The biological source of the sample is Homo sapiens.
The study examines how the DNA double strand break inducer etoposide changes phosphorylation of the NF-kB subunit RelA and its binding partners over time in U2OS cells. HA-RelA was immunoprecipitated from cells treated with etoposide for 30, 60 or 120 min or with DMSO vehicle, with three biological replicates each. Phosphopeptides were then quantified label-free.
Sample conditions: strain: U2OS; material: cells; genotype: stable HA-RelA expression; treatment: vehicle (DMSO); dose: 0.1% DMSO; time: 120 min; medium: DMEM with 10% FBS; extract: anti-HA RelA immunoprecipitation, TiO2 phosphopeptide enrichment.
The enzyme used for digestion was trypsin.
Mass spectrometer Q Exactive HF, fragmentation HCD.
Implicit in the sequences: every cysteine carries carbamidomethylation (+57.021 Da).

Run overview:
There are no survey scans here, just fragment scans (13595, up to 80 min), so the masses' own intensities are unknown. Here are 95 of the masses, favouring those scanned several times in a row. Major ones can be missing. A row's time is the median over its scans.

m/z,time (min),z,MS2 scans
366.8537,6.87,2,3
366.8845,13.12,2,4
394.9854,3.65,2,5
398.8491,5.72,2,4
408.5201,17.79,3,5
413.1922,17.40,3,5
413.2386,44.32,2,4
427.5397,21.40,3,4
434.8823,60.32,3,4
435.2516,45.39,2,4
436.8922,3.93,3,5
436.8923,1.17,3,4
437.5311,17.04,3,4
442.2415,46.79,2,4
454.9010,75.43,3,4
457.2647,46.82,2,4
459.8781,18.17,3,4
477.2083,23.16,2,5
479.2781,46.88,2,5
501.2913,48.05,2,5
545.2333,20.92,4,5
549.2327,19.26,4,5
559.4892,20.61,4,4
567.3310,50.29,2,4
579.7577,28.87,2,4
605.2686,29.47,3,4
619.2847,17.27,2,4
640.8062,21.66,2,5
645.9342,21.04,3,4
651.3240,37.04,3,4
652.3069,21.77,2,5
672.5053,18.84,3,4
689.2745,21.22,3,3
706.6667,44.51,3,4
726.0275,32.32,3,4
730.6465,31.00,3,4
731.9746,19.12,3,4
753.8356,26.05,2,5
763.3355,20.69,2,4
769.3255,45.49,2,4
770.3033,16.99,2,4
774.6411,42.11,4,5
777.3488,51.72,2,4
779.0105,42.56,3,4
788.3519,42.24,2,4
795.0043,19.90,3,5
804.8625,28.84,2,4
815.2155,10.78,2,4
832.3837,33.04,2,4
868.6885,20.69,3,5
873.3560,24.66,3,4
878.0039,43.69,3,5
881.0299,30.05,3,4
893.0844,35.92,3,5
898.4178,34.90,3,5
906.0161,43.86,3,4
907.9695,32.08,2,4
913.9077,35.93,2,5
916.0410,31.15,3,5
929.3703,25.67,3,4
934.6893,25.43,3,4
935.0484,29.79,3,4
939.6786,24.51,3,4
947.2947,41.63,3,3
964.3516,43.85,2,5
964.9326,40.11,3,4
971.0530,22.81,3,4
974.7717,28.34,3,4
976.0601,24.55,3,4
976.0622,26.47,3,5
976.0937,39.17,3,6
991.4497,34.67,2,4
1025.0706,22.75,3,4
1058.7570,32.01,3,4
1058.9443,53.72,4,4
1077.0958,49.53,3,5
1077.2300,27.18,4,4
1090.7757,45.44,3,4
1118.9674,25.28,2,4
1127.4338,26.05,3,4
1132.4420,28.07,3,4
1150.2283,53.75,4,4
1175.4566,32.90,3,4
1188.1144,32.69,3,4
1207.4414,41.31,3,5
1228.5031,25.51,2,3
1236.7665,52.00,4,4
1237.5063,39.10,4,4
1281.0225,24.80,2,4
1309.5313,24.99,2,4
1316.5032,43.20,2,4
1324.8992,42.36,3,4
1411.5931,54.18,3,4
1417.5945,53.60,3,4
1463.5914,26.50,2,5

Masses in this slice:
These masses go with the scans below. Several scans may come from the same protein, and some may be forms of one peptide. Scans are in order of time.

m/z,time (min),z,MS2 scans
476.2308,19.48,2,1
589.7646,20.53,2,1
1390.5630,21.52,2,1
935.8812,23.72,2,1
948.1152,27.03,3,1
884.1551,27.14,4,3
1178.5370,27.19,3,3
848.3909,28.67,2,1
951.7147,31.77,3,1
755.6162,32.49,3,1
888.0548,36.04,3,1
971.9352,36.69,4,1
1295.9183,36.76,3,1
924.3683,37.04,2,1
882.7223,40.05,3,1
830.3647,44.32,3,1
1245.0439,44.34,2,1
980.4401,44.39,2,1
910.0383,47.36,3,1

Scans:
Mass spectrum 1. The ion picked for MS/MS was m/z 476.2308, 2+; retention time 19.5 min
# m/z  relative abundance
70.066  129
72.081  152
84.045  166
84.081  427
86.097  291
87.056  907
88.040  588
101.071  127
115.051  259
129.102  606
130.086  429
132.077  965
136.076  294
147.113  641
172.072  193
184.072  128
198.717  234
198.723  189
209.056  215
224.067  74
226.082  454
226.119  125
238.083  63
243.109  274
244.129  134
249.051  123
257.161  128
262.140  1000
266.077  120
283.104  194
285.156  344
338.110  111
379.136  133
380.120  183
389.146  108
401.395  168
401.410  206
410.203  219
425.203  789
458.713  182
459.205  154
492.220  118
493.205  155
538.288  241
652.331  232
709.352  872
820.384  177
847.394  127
Marked peaks:
* 84.045 = Q-NH3 immonium
* 84.081 = K-NH3 immonium
* 86.097 = L/I immonium
* 87.056 = a1
* 88.040 = D immonium
* 101.071 = Q immonium
* 129.102 = y1-H2O
* 130.086 = y1-NH3
* 136.076 = Y immonium
* 147.113 = y1
* 172.072 = GN internal
* 226.082 = b2-NH3
* 243.109 = b2
* 244.129 = y2-H2O
* 262.140 = y2
* 283.104 = b3-NH3
* 285.156 = GNL internal
* 410.203 = y7-H2O++
* 425.203 = y3
* 538.288 = y4
* 652.331 = y5
* 709.352 = y6
* 820.384 = y7-NH3
Sequence: NQGNLYDK 99%

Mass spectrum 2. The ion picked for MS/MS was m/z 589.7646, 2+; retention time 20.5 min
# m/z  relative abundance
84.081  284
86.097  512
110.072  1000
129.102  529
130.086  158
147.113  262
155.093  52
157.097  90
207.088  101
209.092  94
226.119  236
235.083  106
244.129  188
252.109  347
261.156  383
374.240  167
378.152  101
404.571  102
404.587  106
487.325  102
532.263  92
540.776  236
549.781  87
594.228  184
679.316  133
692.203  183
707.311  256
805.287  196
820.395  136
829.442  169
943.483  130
Marked peaks:
* 84.081 = K-NH3 immonium
* 86.097 = L/I immonium
* 110.072 = H immonium
* 129.102 = y1-H2O
* 130.086 = y1-NH3
* 147.113 = y1
* 235.083 = b2-NH3
* 244.129 = y2-NH3
* 252.109 = b2
* 261.156 = y2
* 374.240 = y3
* 378.152 = b4-H3PO4
* 487.325 = y4
* 540.776 = prec-H3PO4++
* 594.228 = b6-H3PO4
* 692.203 = b6
* 707.311 = b7-H3PO4
* 805.287 = b7
* 820.395 = b8-H3PO4
* 829.442 = y8-H3PO4
* 943.483 = y9-H3PO4
Sequence: HNGS(ph)SEILNK 75%; or HNGSS(ph)EILNK 25%
The site of the modification is ambiguous.

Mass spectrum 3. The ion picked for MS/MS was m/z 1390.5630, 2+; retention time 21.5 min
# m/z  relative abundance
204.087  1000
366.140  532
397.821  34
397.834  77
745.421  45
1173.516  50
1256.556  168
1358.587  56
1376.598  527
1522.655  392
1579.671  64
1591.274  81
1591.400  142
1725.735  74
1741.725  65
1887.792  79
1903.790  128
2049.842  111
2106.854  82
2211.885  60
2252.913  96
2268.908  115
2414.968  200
Marked peaks: nothing assigned
Sequence: unidentified

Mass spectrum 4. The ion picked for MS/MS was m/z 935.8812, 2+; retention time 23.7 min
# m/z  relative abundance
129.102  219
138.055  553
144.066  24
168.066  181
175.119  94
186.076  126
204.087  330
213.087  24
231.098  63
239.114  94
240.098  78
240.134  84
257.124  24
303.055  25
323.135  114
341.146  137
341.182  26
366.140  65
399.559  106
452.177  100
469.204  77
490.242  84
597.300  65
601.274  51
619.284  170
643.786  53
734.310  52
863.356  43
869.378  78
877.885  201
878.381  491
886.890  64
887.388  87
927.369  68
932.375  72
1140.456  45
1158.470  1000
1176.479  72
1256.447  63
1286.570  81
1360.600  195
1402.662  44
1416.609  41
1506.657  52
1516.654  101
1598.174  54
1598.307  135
Marked peaks:
* 175.119 = y1
* 213.087 = TE-H2O internal
* 231.098 = TE internal
* 239.114 = b2-H2O
* 240.098 = b2-NH3
* 257.124 = b2
* 341.146 = b3-NH3
* 469.204 = b4-H2O
* 490.242 = y3
* 597.300 = b5-H2O
* 601.274 = y4-H2O
* 619.284 = y4
* 643.786 = y10-H3PO4++
* 734.310 = y5
* 863.356 = y6
* 886.890 = prec-H3PO4++
* 887.388 = prec-H3PO4++ isotope
* 927.369 = prec-NH3++
* 932.375 = y7-H3PO4
* 1158.470 = y9-H3PO4
* 1256.447 = y9
* 1286.570 = y10-H3PO4
* 1516.654 = y12-H3PO4
Sequence: QQTEKPES(ph)EDEWER 99%

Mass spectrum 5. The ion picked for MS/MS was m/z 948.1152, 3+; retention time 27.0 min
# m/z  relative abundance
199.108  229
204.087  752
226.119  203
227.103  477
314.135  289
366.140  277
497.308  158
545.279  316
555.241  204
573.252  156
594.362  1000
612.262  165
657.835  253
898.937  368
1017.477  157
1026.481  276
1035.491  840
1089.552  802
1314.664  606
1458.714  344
Marked peaks:
* 199.108 = PE-CO internal
* 226.119 = PQ internal
* 227.103 = PE internal
* 314.135 = PES internal
* 497.308 = y5
* 545.279 = y10++
* 573.252 = PESTSA internal
* 594.362 = y6
* 657.835 = y12++
* 1026.481 = y21-H2O++
* 1035.491 = y21++
* 1089.552 = y10
* 1314.664 = y12
* 1458.714 = y14
Sequence: SLPESTSAPASGPSDGSPQPCTHPPGPVK 60%

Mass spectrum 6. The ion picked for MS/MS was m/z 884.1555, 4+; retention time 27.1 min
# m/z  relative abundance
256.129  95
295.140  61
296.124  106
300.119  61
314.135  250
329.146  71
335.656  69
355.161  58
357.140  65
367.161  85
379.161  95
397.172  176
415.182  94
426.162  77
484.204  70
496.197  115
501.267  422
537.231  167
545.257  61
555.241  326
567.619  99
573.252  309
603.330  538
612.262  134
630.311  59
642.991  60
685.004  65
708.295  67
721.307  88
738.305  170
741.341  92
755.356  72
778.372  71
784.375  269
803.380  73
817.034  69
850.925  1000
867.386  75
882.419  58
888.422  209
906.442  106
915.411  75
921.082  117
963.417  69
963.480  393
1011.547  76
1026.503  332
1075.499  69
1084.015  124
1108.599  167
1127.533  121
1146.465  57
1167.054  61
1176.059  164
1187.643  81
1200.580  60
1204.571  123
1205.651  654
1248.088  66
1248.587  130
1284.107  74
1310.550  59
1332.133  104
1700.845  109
Marked peaks:
* 256.129 = SAP internal
* 296.124 = PES-H2O internal
* 300.119 = PSD internal
* 314.135 = PES internal
* 329.146 = SGPS internal
* 355.161 = EPQ internal
* 357.140 = GPSD internal
* 415.182 = PEST internal
* 484.204 = EPQE internal
* 496.197 = PCTH internal
* 501.267 = y4
* 567.619 = y15+++
* 573.252 = PESTSA internal
* 603.330 = y11++
* 630.311 = y5
* 721.307 = PQPCTH internal
* 755.356 = b8-H2O
* 817.034 = y22+++
* 850.925 = y15++
* 906.442 = y16-NH3++
* 921.082 = y26+++
* 963.480 = y17++
* 1011.547 = y9
* 1026.503 = y19-H3PO4++
* 1075.499 = y19++
* 1084.015 = y20-H3PO4++
* 1108.599 = y10
* 1127.533 = y21-H3PO4++
* 1176.059 = y22-H3PO4++
* 1187.643 = y11-H2O
* 1204.571 = y23-H3PO4++
* 1205.651 = y11
* 1248.088 = y24-H3PO4++
* 1248.587 = y24-H3PO4++ isotope
* 1332.133 = y26-H3PO4++
* 1700.845 = y15
Sequence: SLPESTSAPASGPSDGS(ph)PQPCTHPPGPVKEPQEK 90%

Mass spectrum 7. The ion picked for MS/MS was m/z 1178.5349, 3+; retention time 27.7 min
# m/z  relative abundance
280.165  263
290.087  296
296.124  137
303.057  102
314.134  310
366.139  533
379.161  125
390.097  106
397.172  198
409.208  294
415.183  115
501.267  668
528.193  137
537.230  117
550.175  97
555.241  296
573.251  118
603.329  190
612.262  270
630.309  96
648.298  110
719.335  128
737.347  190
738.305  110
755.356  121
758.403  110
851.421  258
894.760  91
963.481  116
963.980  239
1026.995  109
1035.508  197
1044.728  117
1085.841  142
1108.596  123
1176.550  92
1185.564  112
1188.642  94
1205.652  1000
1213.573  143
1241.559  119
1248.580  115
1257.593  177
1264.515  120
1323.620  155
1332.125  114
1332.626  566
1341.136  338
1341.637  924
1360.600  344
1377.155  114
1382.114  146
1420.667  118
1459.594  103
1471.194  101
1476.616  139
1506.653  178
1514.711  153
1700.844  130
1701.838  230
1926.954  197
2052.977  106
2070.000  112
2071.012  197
Same neutral mass as scan 6, at another charge. A modification may sit on another residue here, which would move the fragments between the two sites. Shared peaks include that scan's y4, y5, y10, y11, y11++, y15 and y17++.
Marked peaks:
* 280.165 = b3-H3PO4
* 296.124 = PES-H2O internal
* 314.134 = PES internal
* 409.208 = b4-H3PO4
* 415.183 = PEST internal
* 501.267 = y4
* 573.251 = PESTSA internal
* 603.329 = y11++
* 630.309 = y5
* 755.356 = b8-H3PO4
* 758.403 = y6
* 963.481 = y17++
* 963.980 = y17++ isotope
* 1026.995 = y19-NH3++
* 1035.508 = y19++
* 1108.596 = y10
* 1176.550 = y22-NH3++
* 1205.652 = y11
* 1213.573 = y23++
* 1241.559 = b26-H3PO4++
* 1248.580 = y24-NH3++
* 1332.125 = y26-H2O++
* 1332.626 = y26-NH3++
* 1341.136 = y26++
* 1341.637 = y26++ isotope
* 1700.844 = y15
* 1701.838 = y15 isotope
* 2052.977 = y19-NH3
* 2070.000 = y19
* 2071.012 = y19 isotope
Sequence: S(ph)LPESTSAPASGPSDGSPQPCTHPPGPVKEPQEK 65%; or SLPESTS(ph)APASGPSDGSPQPCTHPPGPVKEPQEK 10%
The site of the modification is ambiguous.

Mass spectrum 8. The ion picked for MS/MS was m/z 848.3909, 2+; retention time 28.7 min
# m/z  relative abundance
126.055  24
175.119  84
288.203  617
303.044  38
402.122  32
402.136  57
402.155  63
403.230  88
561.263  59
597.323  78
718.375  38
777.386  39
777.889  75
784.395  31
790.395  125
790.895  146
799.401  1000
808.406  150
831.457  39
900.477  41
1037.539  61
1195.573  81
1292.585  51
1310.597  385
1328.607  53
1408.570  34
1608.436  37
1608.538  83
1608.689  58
Marked peaks:
* 175.119 = y1
* 288.203 = y2
* 403.230 = y3
* 561.263 = b5
* 597.323 = y10-H3PO4++
* 718.375 = y6
* 799.401 = prec-H3PO4++
* 831.457 = y7
* 900.477 = y8-H3PO4
* 1037.539 = y9-H3PO4
* 1195.573 = b11-H3PO4
* 1310.597 = b12-H3PO4
* 1408.570 = b12
Sequence: TSTDRHS(ph)LSLDDIR 99%

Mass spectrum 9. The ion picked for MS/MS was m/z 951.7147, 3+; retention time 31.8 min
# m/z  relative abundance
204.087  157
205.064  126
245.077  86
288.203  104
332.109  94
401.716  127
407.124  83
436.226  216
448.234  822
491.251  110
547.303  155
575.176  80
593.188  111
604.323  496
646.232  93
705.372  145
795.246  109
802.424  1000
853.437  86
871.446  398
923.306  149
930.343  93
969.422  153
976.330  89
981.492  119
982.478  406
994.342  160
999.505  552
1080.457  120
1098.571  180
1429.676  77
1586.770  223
Marked peaks:
* 205.064 = b2
* 245.077 = DE internal
* 288.203 = y2
* 332.109 = ESD internal
* 401.716 = y7++
* 407.124 = b4
* 436.226 = y8-H3PO4++
* 448.234 = y3
* 547.303 = y4
* 575.176 = b6-H2O
* 593.188 = b6
* 604.323 = y5
* 705.372 = y6
* 795.246 = b8
* 802.424 = y7
* 871.446 = y8-H3PO4
* 923.306 = b9
* 930.343 = b10-CH4SO
* 969.422 = y8
* 976.330 = b10-H2O
* 994.342 = b10
* 999.505 = y9-H3PO4
* 1080.457 = y9-NH3
* 1098.571 = y10-H3PO4
* 1429.676 = y13-H3PO4
Sequence: M(ox)GSDGESDQASGTSSDEVQS(ph)PTGVCLR 99%

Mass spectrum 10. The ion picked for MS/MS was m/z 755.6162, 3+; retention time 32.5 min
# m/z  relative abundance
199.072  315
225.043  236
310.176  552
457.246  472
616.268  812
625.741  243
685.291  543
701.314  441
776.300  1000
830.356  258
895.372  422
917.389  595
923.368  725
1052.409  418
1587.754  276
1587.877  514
Marked peaks:
* 199.072 = b2-NH3
* 310.176 = y2
* 457.246 = y3
* 616.268 = b5
* 625.741 = b10-H3PO4++
* 701.314 = y5
* 776.300 = b6
* 830.356 = y6
* 895.372 = a7
* 917.389 = y7
* 923.368 = b7
* 1052.409 = b8
Sequence: TNREDCFES(ph)ESEDEFYK 99%

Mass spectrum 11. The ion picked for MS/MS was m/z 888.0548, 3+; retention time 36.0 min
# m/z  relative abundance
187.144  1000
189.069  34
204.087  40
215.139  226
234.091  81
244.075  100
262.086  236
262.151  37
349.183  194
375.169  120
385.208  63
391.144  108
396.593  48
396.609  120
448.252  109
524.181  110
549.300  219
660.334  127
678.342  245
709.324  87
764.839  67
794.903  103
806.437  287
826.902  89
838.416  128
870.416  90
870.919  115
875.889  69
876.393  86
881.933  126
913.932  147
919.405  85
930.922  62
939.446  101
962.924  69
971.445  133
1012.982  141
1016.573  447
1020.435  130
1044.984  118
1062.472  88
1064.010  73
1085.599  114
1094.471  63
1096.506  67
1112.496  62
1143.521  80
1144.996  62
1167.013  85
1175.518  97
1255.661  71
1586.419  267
Marked peaks:
* 187.144 = a2
* 215.139 = b2
* 234.091 = CT-CO internal
* 244.075 = CT-H2O internal
* 262.086 = CT internal
* 262.151 = y2
* 349.183 = y3
* 375.169 = b3
* 448.252 = y4
* 524.181 = CTFD internal
* 549.300 = y5
* 660.334 = y6-H2O
* 678.342 = y6
* 709.324 = y12++
* 764.839 = y13-H2O++
* 806.437 = y7
* 826.902 = y15-H3PO4++
* 870.416 = y16-H3PO4++
* 870.919 = y16-H3PO4++ isotope
* 875.889 = y15++
* 876.393 = y15++ isotope
* 913.932 = y17-H3PO4++
* 919.405 = y16++
* 930.922 = y17-CH4SO++
* 962.924 = y17++
* 971.445 = y18-H3PO4++
* 1016.573 = y9
* 1020.435 = y18++
* 1044.984 = y19-H3PO4++
* 1085.599 = y10-H3PO4
* 1175.518 = y21-H3PO4++
Sequence: TICTFDSSGFESM(ox)S(ph)PIKETVSSR 90%; or TICTFDSSGFES(ph)M(ox)SPIKETVSSR 5%
The site of the modification is ambiguous.

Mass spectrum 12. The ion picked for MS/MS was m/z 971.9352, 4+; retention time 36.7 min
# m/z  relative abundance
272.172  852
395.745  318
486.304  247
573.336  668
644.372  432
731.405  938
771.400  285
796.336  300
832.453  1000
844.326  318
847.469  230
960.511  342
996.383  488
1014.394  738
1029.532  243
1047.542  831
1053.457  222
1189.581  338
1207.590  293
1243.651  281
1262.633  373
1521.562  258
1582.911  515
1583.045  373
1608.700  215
Marked peaks:
* 272.172 = y2
* 486.304 = y4
* 573.336 = y5
* 644.372 = y6
* 731.405 = y7
* 832.453 = y8
* 844.326 = b8
* 960.511 = y9
* 1014.394 = b10-H3PO4
* 1029.532 = y10-H2O
* 1047.542 = y10
* 1262.633 = y12
* 1521.562 = b14
Sequence: GSVSHSECST(ph)PPQSPLNIDTLSSCSQSQTSASTLPR via the M+1 peak 40%; or GSVSHSECS(ph)TPPQSPLNIDTLSSCSQSQTSASTLPR via the M+1 peak 25%; or GSVSHSECSTPPQS(ph)PLNIDTLSSCSQSQTSASTLPR via the M+1 peak 15%
The site of the modification is ambiguous.

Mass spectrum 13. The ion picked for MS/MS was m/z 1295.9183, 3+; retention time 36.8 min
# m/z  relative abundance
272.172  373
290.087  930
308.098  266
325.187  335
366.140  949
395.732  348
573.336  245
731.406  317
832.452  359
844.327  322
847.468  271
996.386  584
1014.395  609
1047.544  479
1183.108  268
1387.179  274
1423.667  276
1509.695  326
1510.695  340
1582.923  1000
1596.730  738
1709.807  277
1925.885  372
Marked peaks:
* 272.172 = y2
* 325.187 = PLN internal
* 573.336 = y5
* 731.406 = y7
* 832.452 = y8
* 844.327 = b8
* 1014.395 = b10-H2O
* 1047.544 = y10
* 1509.695 = y14
* 1510.695 = y14 isotope
* 1596.730 = y15
* 1709.807 = y16
* 1925.885 = y18
Sequence: GSVSHSECSTPPQS(ph)PLNIDTLSSCSQSQTSASTLPR via the M+2 peak 40%; or GSVSHSECST(ph)PPQSPLNIDTLSSCSQSQTSASTLPR via the M+2 peak 30%; or GSVSHSECS(ph)TPPQSPLNIDTLSSCSQSQTSASTLPR via the M+2 peak 15%
The site of the modification is ambiguous.

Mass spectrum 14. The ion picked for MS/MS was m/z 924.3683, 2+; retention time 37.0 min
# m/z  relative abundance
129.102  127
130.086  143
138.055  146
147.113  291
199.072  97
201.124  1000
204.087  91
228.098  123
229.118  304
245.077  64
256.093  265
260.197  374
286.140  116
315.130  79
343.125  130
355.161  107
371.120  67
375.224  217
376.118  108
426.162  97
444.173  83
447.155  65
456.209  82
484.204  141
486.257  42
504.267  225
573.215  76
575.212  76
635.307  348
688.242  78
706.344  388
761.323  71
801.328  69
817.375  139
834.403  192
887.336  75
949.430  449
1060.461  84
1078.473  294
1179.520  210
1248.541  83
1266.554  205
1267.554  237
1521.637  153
Marked peaks:
* 129.102 = y1-H2O
* 130.086 = y1-NH3
* 147.113 = y1
* 201.124 = a2
* 229.118 = b2
* 245.077 = ED internal
* 260.197 = y2
* 286.140 = b3
* 315.130 = DQA internal
* 355.161 = b4-H3PO4
* 375.224 = y3
* 376.118 = MED internal
* 444.173 = EDQA internal
* 447.155 = AMED internal
* 484.204 = b5-H3PO4
* 486.257 = y4-H2O
* 504.267 = y4
* 635.307 = y5
* 706.344 = y6
* 761.323 = y14-H3PO4++
* 801.328 = b8-H3PO4
* 817.375 = y7-NH3
* 834.403 = y7
* 949.430 = y8
* 1060.461 = y9-H2O
* 1078.473 = y9
* 1179.520 = y10
* 1248.541 = y11-H2O
* 1266.554 = y11
* 1267.554 = y11 isotope
* 1521.637 = y14-H3PO4
Sequence: DIGS(ph)ESTEDQAMEDIK 98%

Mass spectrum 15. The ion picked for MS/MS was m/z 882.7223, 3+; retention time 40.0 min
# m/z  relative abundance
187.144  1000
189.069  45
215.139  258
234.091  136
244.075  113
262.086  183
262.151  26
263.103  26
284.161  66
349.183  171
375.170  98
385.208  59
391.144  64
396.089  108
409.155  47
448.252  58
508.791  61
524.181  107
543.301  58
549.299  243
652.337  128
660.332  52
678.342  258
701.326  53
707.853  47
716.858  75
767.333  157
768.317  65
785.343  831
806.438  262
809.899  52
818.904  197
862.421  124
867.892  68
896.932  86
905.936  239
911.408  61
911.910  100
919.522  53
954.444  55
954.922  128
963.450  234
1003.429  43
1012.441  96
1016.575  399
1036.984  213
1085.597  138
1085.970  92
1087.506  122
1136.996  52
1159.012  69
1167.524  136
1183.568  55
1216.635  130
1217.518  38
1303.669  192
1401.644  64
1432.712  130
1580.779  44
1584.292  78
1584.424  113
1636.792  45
Against scan 11, the neutral mass is about 16.00 Da lighter. The peaks in common include scan 11's b3, y2, y3, y4, y5, y6, y7 and y9. Shifted by that mass, divided by the ion's charge: scan 11's y12++ to 701.326, y15++ to 867.892, y16++ to 911.408, y17++ to 954.922, y18++ to 1012.441.
Marked peaks:
* 187.144 = a2
* 215.139 = b2
* 234.091 = CT-CO internal
* 244.075 = CT-H2O internal
* 262.086 = CT internal
* 262.151 = y2
* 263.103 = FD internal
* 349.183 = y3
* 375.170 = b3
* 391.144 = CTF-H2O internal
* 409.155 = CTF internal
* 448.252 = y4
* 508.791 = y9++
* 524.181 = CTFD internal
* 543.301 = y10-H3PO4++
* 549.299 = y5
* 652.337 = y12-H3PO4++
* 660.332 = y6-H2O
* 678.342 = y6
* 701.326 = y12++
* 716.858 = y13-H3PO4++
* 806.438 = y7
* 818.904 = y15-H3PO4++
* 862.421 = y16-H3PO4++
* 867.892 = y15++
* 905.936 = y17-H3PO4++
* 911.408 = y16++
* 911.910 = y16++ isotope
* 919.522 = y8
* 954.922 = y17++
* 963.450 = y18-H3PO4++
* 1003.429 = y18-H2O++
* 1012.441 = y18++
* 1016.575 = y9
* 1036.984 = y19-H3PO4++
* 1085.597 = y10-H3PO4
* 1085.970 = y19++
* 1087.506 = y20-H3PO4++
* 1167.524 = y21-H3PO4++
* 1183.568 = y10
* 1216.635 = y11-H3PO4
* 1303.669 = y12-H3PO4
* 1401.644 = y12
* 1432.712 = y13-H3PO4
* 1636.792 = y15-H3PO4
Sequence: TICTFDSSGFESMS(ph)PIKETVSSR 99%

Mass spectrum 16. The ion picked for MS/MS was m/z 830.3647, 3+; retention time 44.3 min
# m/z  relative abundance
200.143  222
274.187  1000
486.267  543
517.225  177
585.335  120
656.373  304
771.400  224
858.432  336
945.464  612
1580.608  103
Marked peaks:
* 274.187 = y2
* 486.267 = y4
* 517.225 = b6
* 585.335 = y5
* 656.373 = y6
* 771.400 = y7
* 858.432 = y8
* 945.464 = y9
Sequence: GSSDAVS(ph)PDTFTAEVSSDAVPDVR 65%; or GSSDAVSPDTFT(ph)AEVSSDAVPDVR 10%; or GSSDAVSPDT(ph)FTAEVSSDAVPDVR 10%
The site of the modification is ambiguous.

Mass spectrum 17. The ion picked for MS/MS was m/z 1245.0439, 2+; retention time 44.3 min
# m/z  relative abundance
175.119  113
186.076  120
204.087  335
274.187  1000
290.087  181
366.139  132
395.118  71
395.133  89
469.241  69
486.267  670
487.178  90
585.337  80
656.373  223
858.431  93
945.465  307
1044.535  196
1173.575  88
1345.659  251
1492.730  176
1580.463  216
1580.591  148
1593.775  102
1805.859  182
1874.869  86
Marked peaks:
* 175.119 = y1
* 274.187 = y2
* 469.241 = y4-NH3
* 486.267 = y4
* 585.337 = y5
* 656.373 = y6
* 858.431 = y8
* 945.465 = y9
* 1044.535 = y10
* 1173.575 = y11
* 1345.659 = y13
* 1492.730 = y14
* 1593.775 = y15
* 1805.859 = y17
* 1874.869 = y18-H3PO4
Sequence: GSSDAVS(ph)PDTFTAEVSSDAVPDVR 70%; or GSS(ph)DAVSPDTFTAEVSSDAVPDVR 15%; or GS(ph)SDAVSPDTFTAEVSSDAVPDVR 10%
The site of the modification is ambiguous.

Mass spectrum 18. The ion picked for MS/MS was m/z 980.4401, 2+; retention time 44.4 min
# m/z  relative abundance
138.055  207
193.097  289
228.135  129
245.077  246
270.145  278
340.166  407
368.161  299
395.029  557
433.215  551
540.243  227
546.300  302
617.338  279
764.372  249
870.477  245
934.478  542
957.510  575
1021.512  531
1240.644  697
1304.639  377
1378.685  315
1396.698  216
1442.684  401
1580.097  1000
Marked peaks:
* 270.145 = b3-H2O
* 433.215 = y4
* 546.300 = y5
* 617.338 = y6
* 764.372 = y7
* 870.477 = y9-CH4SO
* 934.478 = y9
* 957.510 = y10-CH4SO
* 1021.512 = y10
* 1240.644 = y12-CH4SO
* 1304.639 = y12
Sequence: SSLNSS(ph)PWSGLM(ox)ALGNSR 60%; or SSLNS(ph)SPWSGLM(ox)ALGNSR 10%; or S(ph)SLNSSPWSGLM(ox)ALGNSR 10%; or SS(ph)LNSSPWSGLM(ox)ALGNSR 5%
The site of the modification is ambiguous.

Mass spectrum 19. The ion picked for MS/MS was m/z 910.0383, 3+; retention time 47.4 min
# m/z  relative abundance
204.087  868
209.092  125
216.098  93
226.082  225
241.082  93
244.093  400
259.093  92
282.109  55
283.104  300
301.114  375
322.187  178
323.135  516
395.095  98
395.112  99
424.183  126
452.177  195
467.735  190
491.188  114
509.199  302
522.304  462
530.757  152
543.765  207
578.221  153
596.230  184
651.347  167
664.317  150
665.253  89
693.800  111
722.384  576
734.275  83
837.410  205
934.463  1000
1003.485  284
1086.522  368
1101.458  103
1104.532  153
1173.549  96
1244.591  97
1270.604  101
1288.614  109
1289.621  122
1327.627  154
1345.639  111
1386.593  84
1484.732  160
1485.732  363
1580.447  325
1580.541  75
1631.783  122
Marked peaks:
* 209.092 = b2
* 216.098 = SQ internal
* 226.082 = NE-H2O internal
* 241.082 = EE-H2O internal
* 244.093 = NE internal
* 259.093 = EE internal
* 283.104 = NEG-H2O internal
* 301.114 = NEG internal
* 322.187 = y2
* 323.135 = b3
* 424.183 = a4
* 452.177 = b4
* 467.735 = y8++
* 491.188 = b5-H2O
* 509.199 = b5
* 522.304 = y4
* 578.221 = b6-H2O
* 596.230 = b6
* 651.347 = y5
* 665.253 = b7-H2O
* 693.800 = y12++
* 722.384 = y6
* 837.410 = y7
* 934.463 = y8
* 1003.485 = y9-H3PO4
* 1101.458 = y9
* 1104.532 = y10-H3PO4
* 1288.614 = y12-H3PO4
* 1289.621 = y12-H3PO4 isotope
* 1345.639 = y13-H3PO4
* 1386.593 = y12
Sequence: (pyro)-QPNEGSSSQEEEGPSTS(ph)PDAESLFR 99%

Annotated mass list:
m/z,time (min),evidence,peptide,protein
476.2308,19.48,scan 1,NQGNLYDK,STT3B
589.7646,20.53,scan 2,HNGS(ph)SEILNK (site uncertain),DLG5
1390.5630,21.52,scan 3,unlabelled,-
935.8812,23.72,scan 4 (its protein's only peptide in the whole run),QQTEKPES(ph)EDEWER,DHX16 (rests on one peptide)
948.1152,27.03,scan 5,SLPESTSAPASGPSDGSPQPCTHPPGPVK (uncertain),"NFKBIE, if the peptide is right"
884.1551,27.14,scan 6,SLPESTSAPASGPSDGS(ph)PQPCTHPPGPVKEPQEK,NFKBIE
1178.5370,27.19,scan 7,S(ph)LPESTSAPASGPSDGSPQPCTHPPGPVKEPQEK (uncertain),"NFKBIE, if the peptide is right"
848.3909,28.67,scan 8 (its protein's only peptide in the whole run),TSTDRHS(ph)LSLDDIR,FRMD6 (rests on one peptide)
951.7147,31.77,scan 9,M(ox)GSDGESDQASGTSSDEVQS(ph)PTGVCLR,CDK17 (or a close relative)
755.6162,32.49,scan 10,TNREDCFES(ph)ESEDEFYK,GPRASP2
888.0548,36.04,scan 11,TICTFDSSGFESM(ox)S(ph)PIKETVSSR (site uncertain),CDCA2
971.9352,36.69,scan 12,GSVSHSECST(ph)PPQSPLNIDTLSSCSQSQTSASTLPR via the M+1 peak (only a guess),"DLG5, if the peptide is right"
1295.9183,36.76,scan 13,GSVSHSECSTPPQS(ph)PLNIDTLSSCSQSQTSASTLPR via the M+2 peak (site uncertain),DLG5
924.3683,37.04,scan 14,DIGS(ph)ESTEDQAMEDIK,"CSN1S1 of Bos taurus, a contaminant"
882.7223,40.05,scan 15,TICTFDSSGFESMS(ph)PIKETVSSR,CDCA2
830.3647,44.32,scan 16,GSSDAVS(ph)PDTFTAEVSSDAVPDVR (site uncertain),CDCA2
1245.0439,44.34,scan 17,GSSDAVS(ph)PDTFTAEVSSDAVPDVR (site uncertain),CDCA2
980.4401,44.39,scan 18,SSLNSS(ph)PWSGLM(ox)ALGNSR (site uncertain),STT3B
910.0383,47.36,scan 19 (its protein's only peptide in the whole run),(pyro)-QPNEGSSSQEEEGPSTS(ph)PDAESLFR,MAGEA4 (rests on one peptide)

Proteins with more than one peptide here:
- Scans 1 and 18: 2 peptides of Dolichyl-diphosphooligosaccharide--protein glycosyltransferase subunit STT3B (STT3B, Q8TCJ2). These scans cover residues 13-30 and 506-513 of its 826 residues.
- Scans 2 and 13: 2 peptides of Disks large homolog 5 (DLG5, Q8TDM6). These scans cover residues 292-301 and 1292-1327 of its 1919 residues. Scan 12 may belong here too.
- Scans 11, 15, 16 and 17: 2 peptides of Cell division cycle-associated protein 2 (CDCA2, Q69YH5). These scans cover residues 285-308 and 923-945 of its 1023 residues.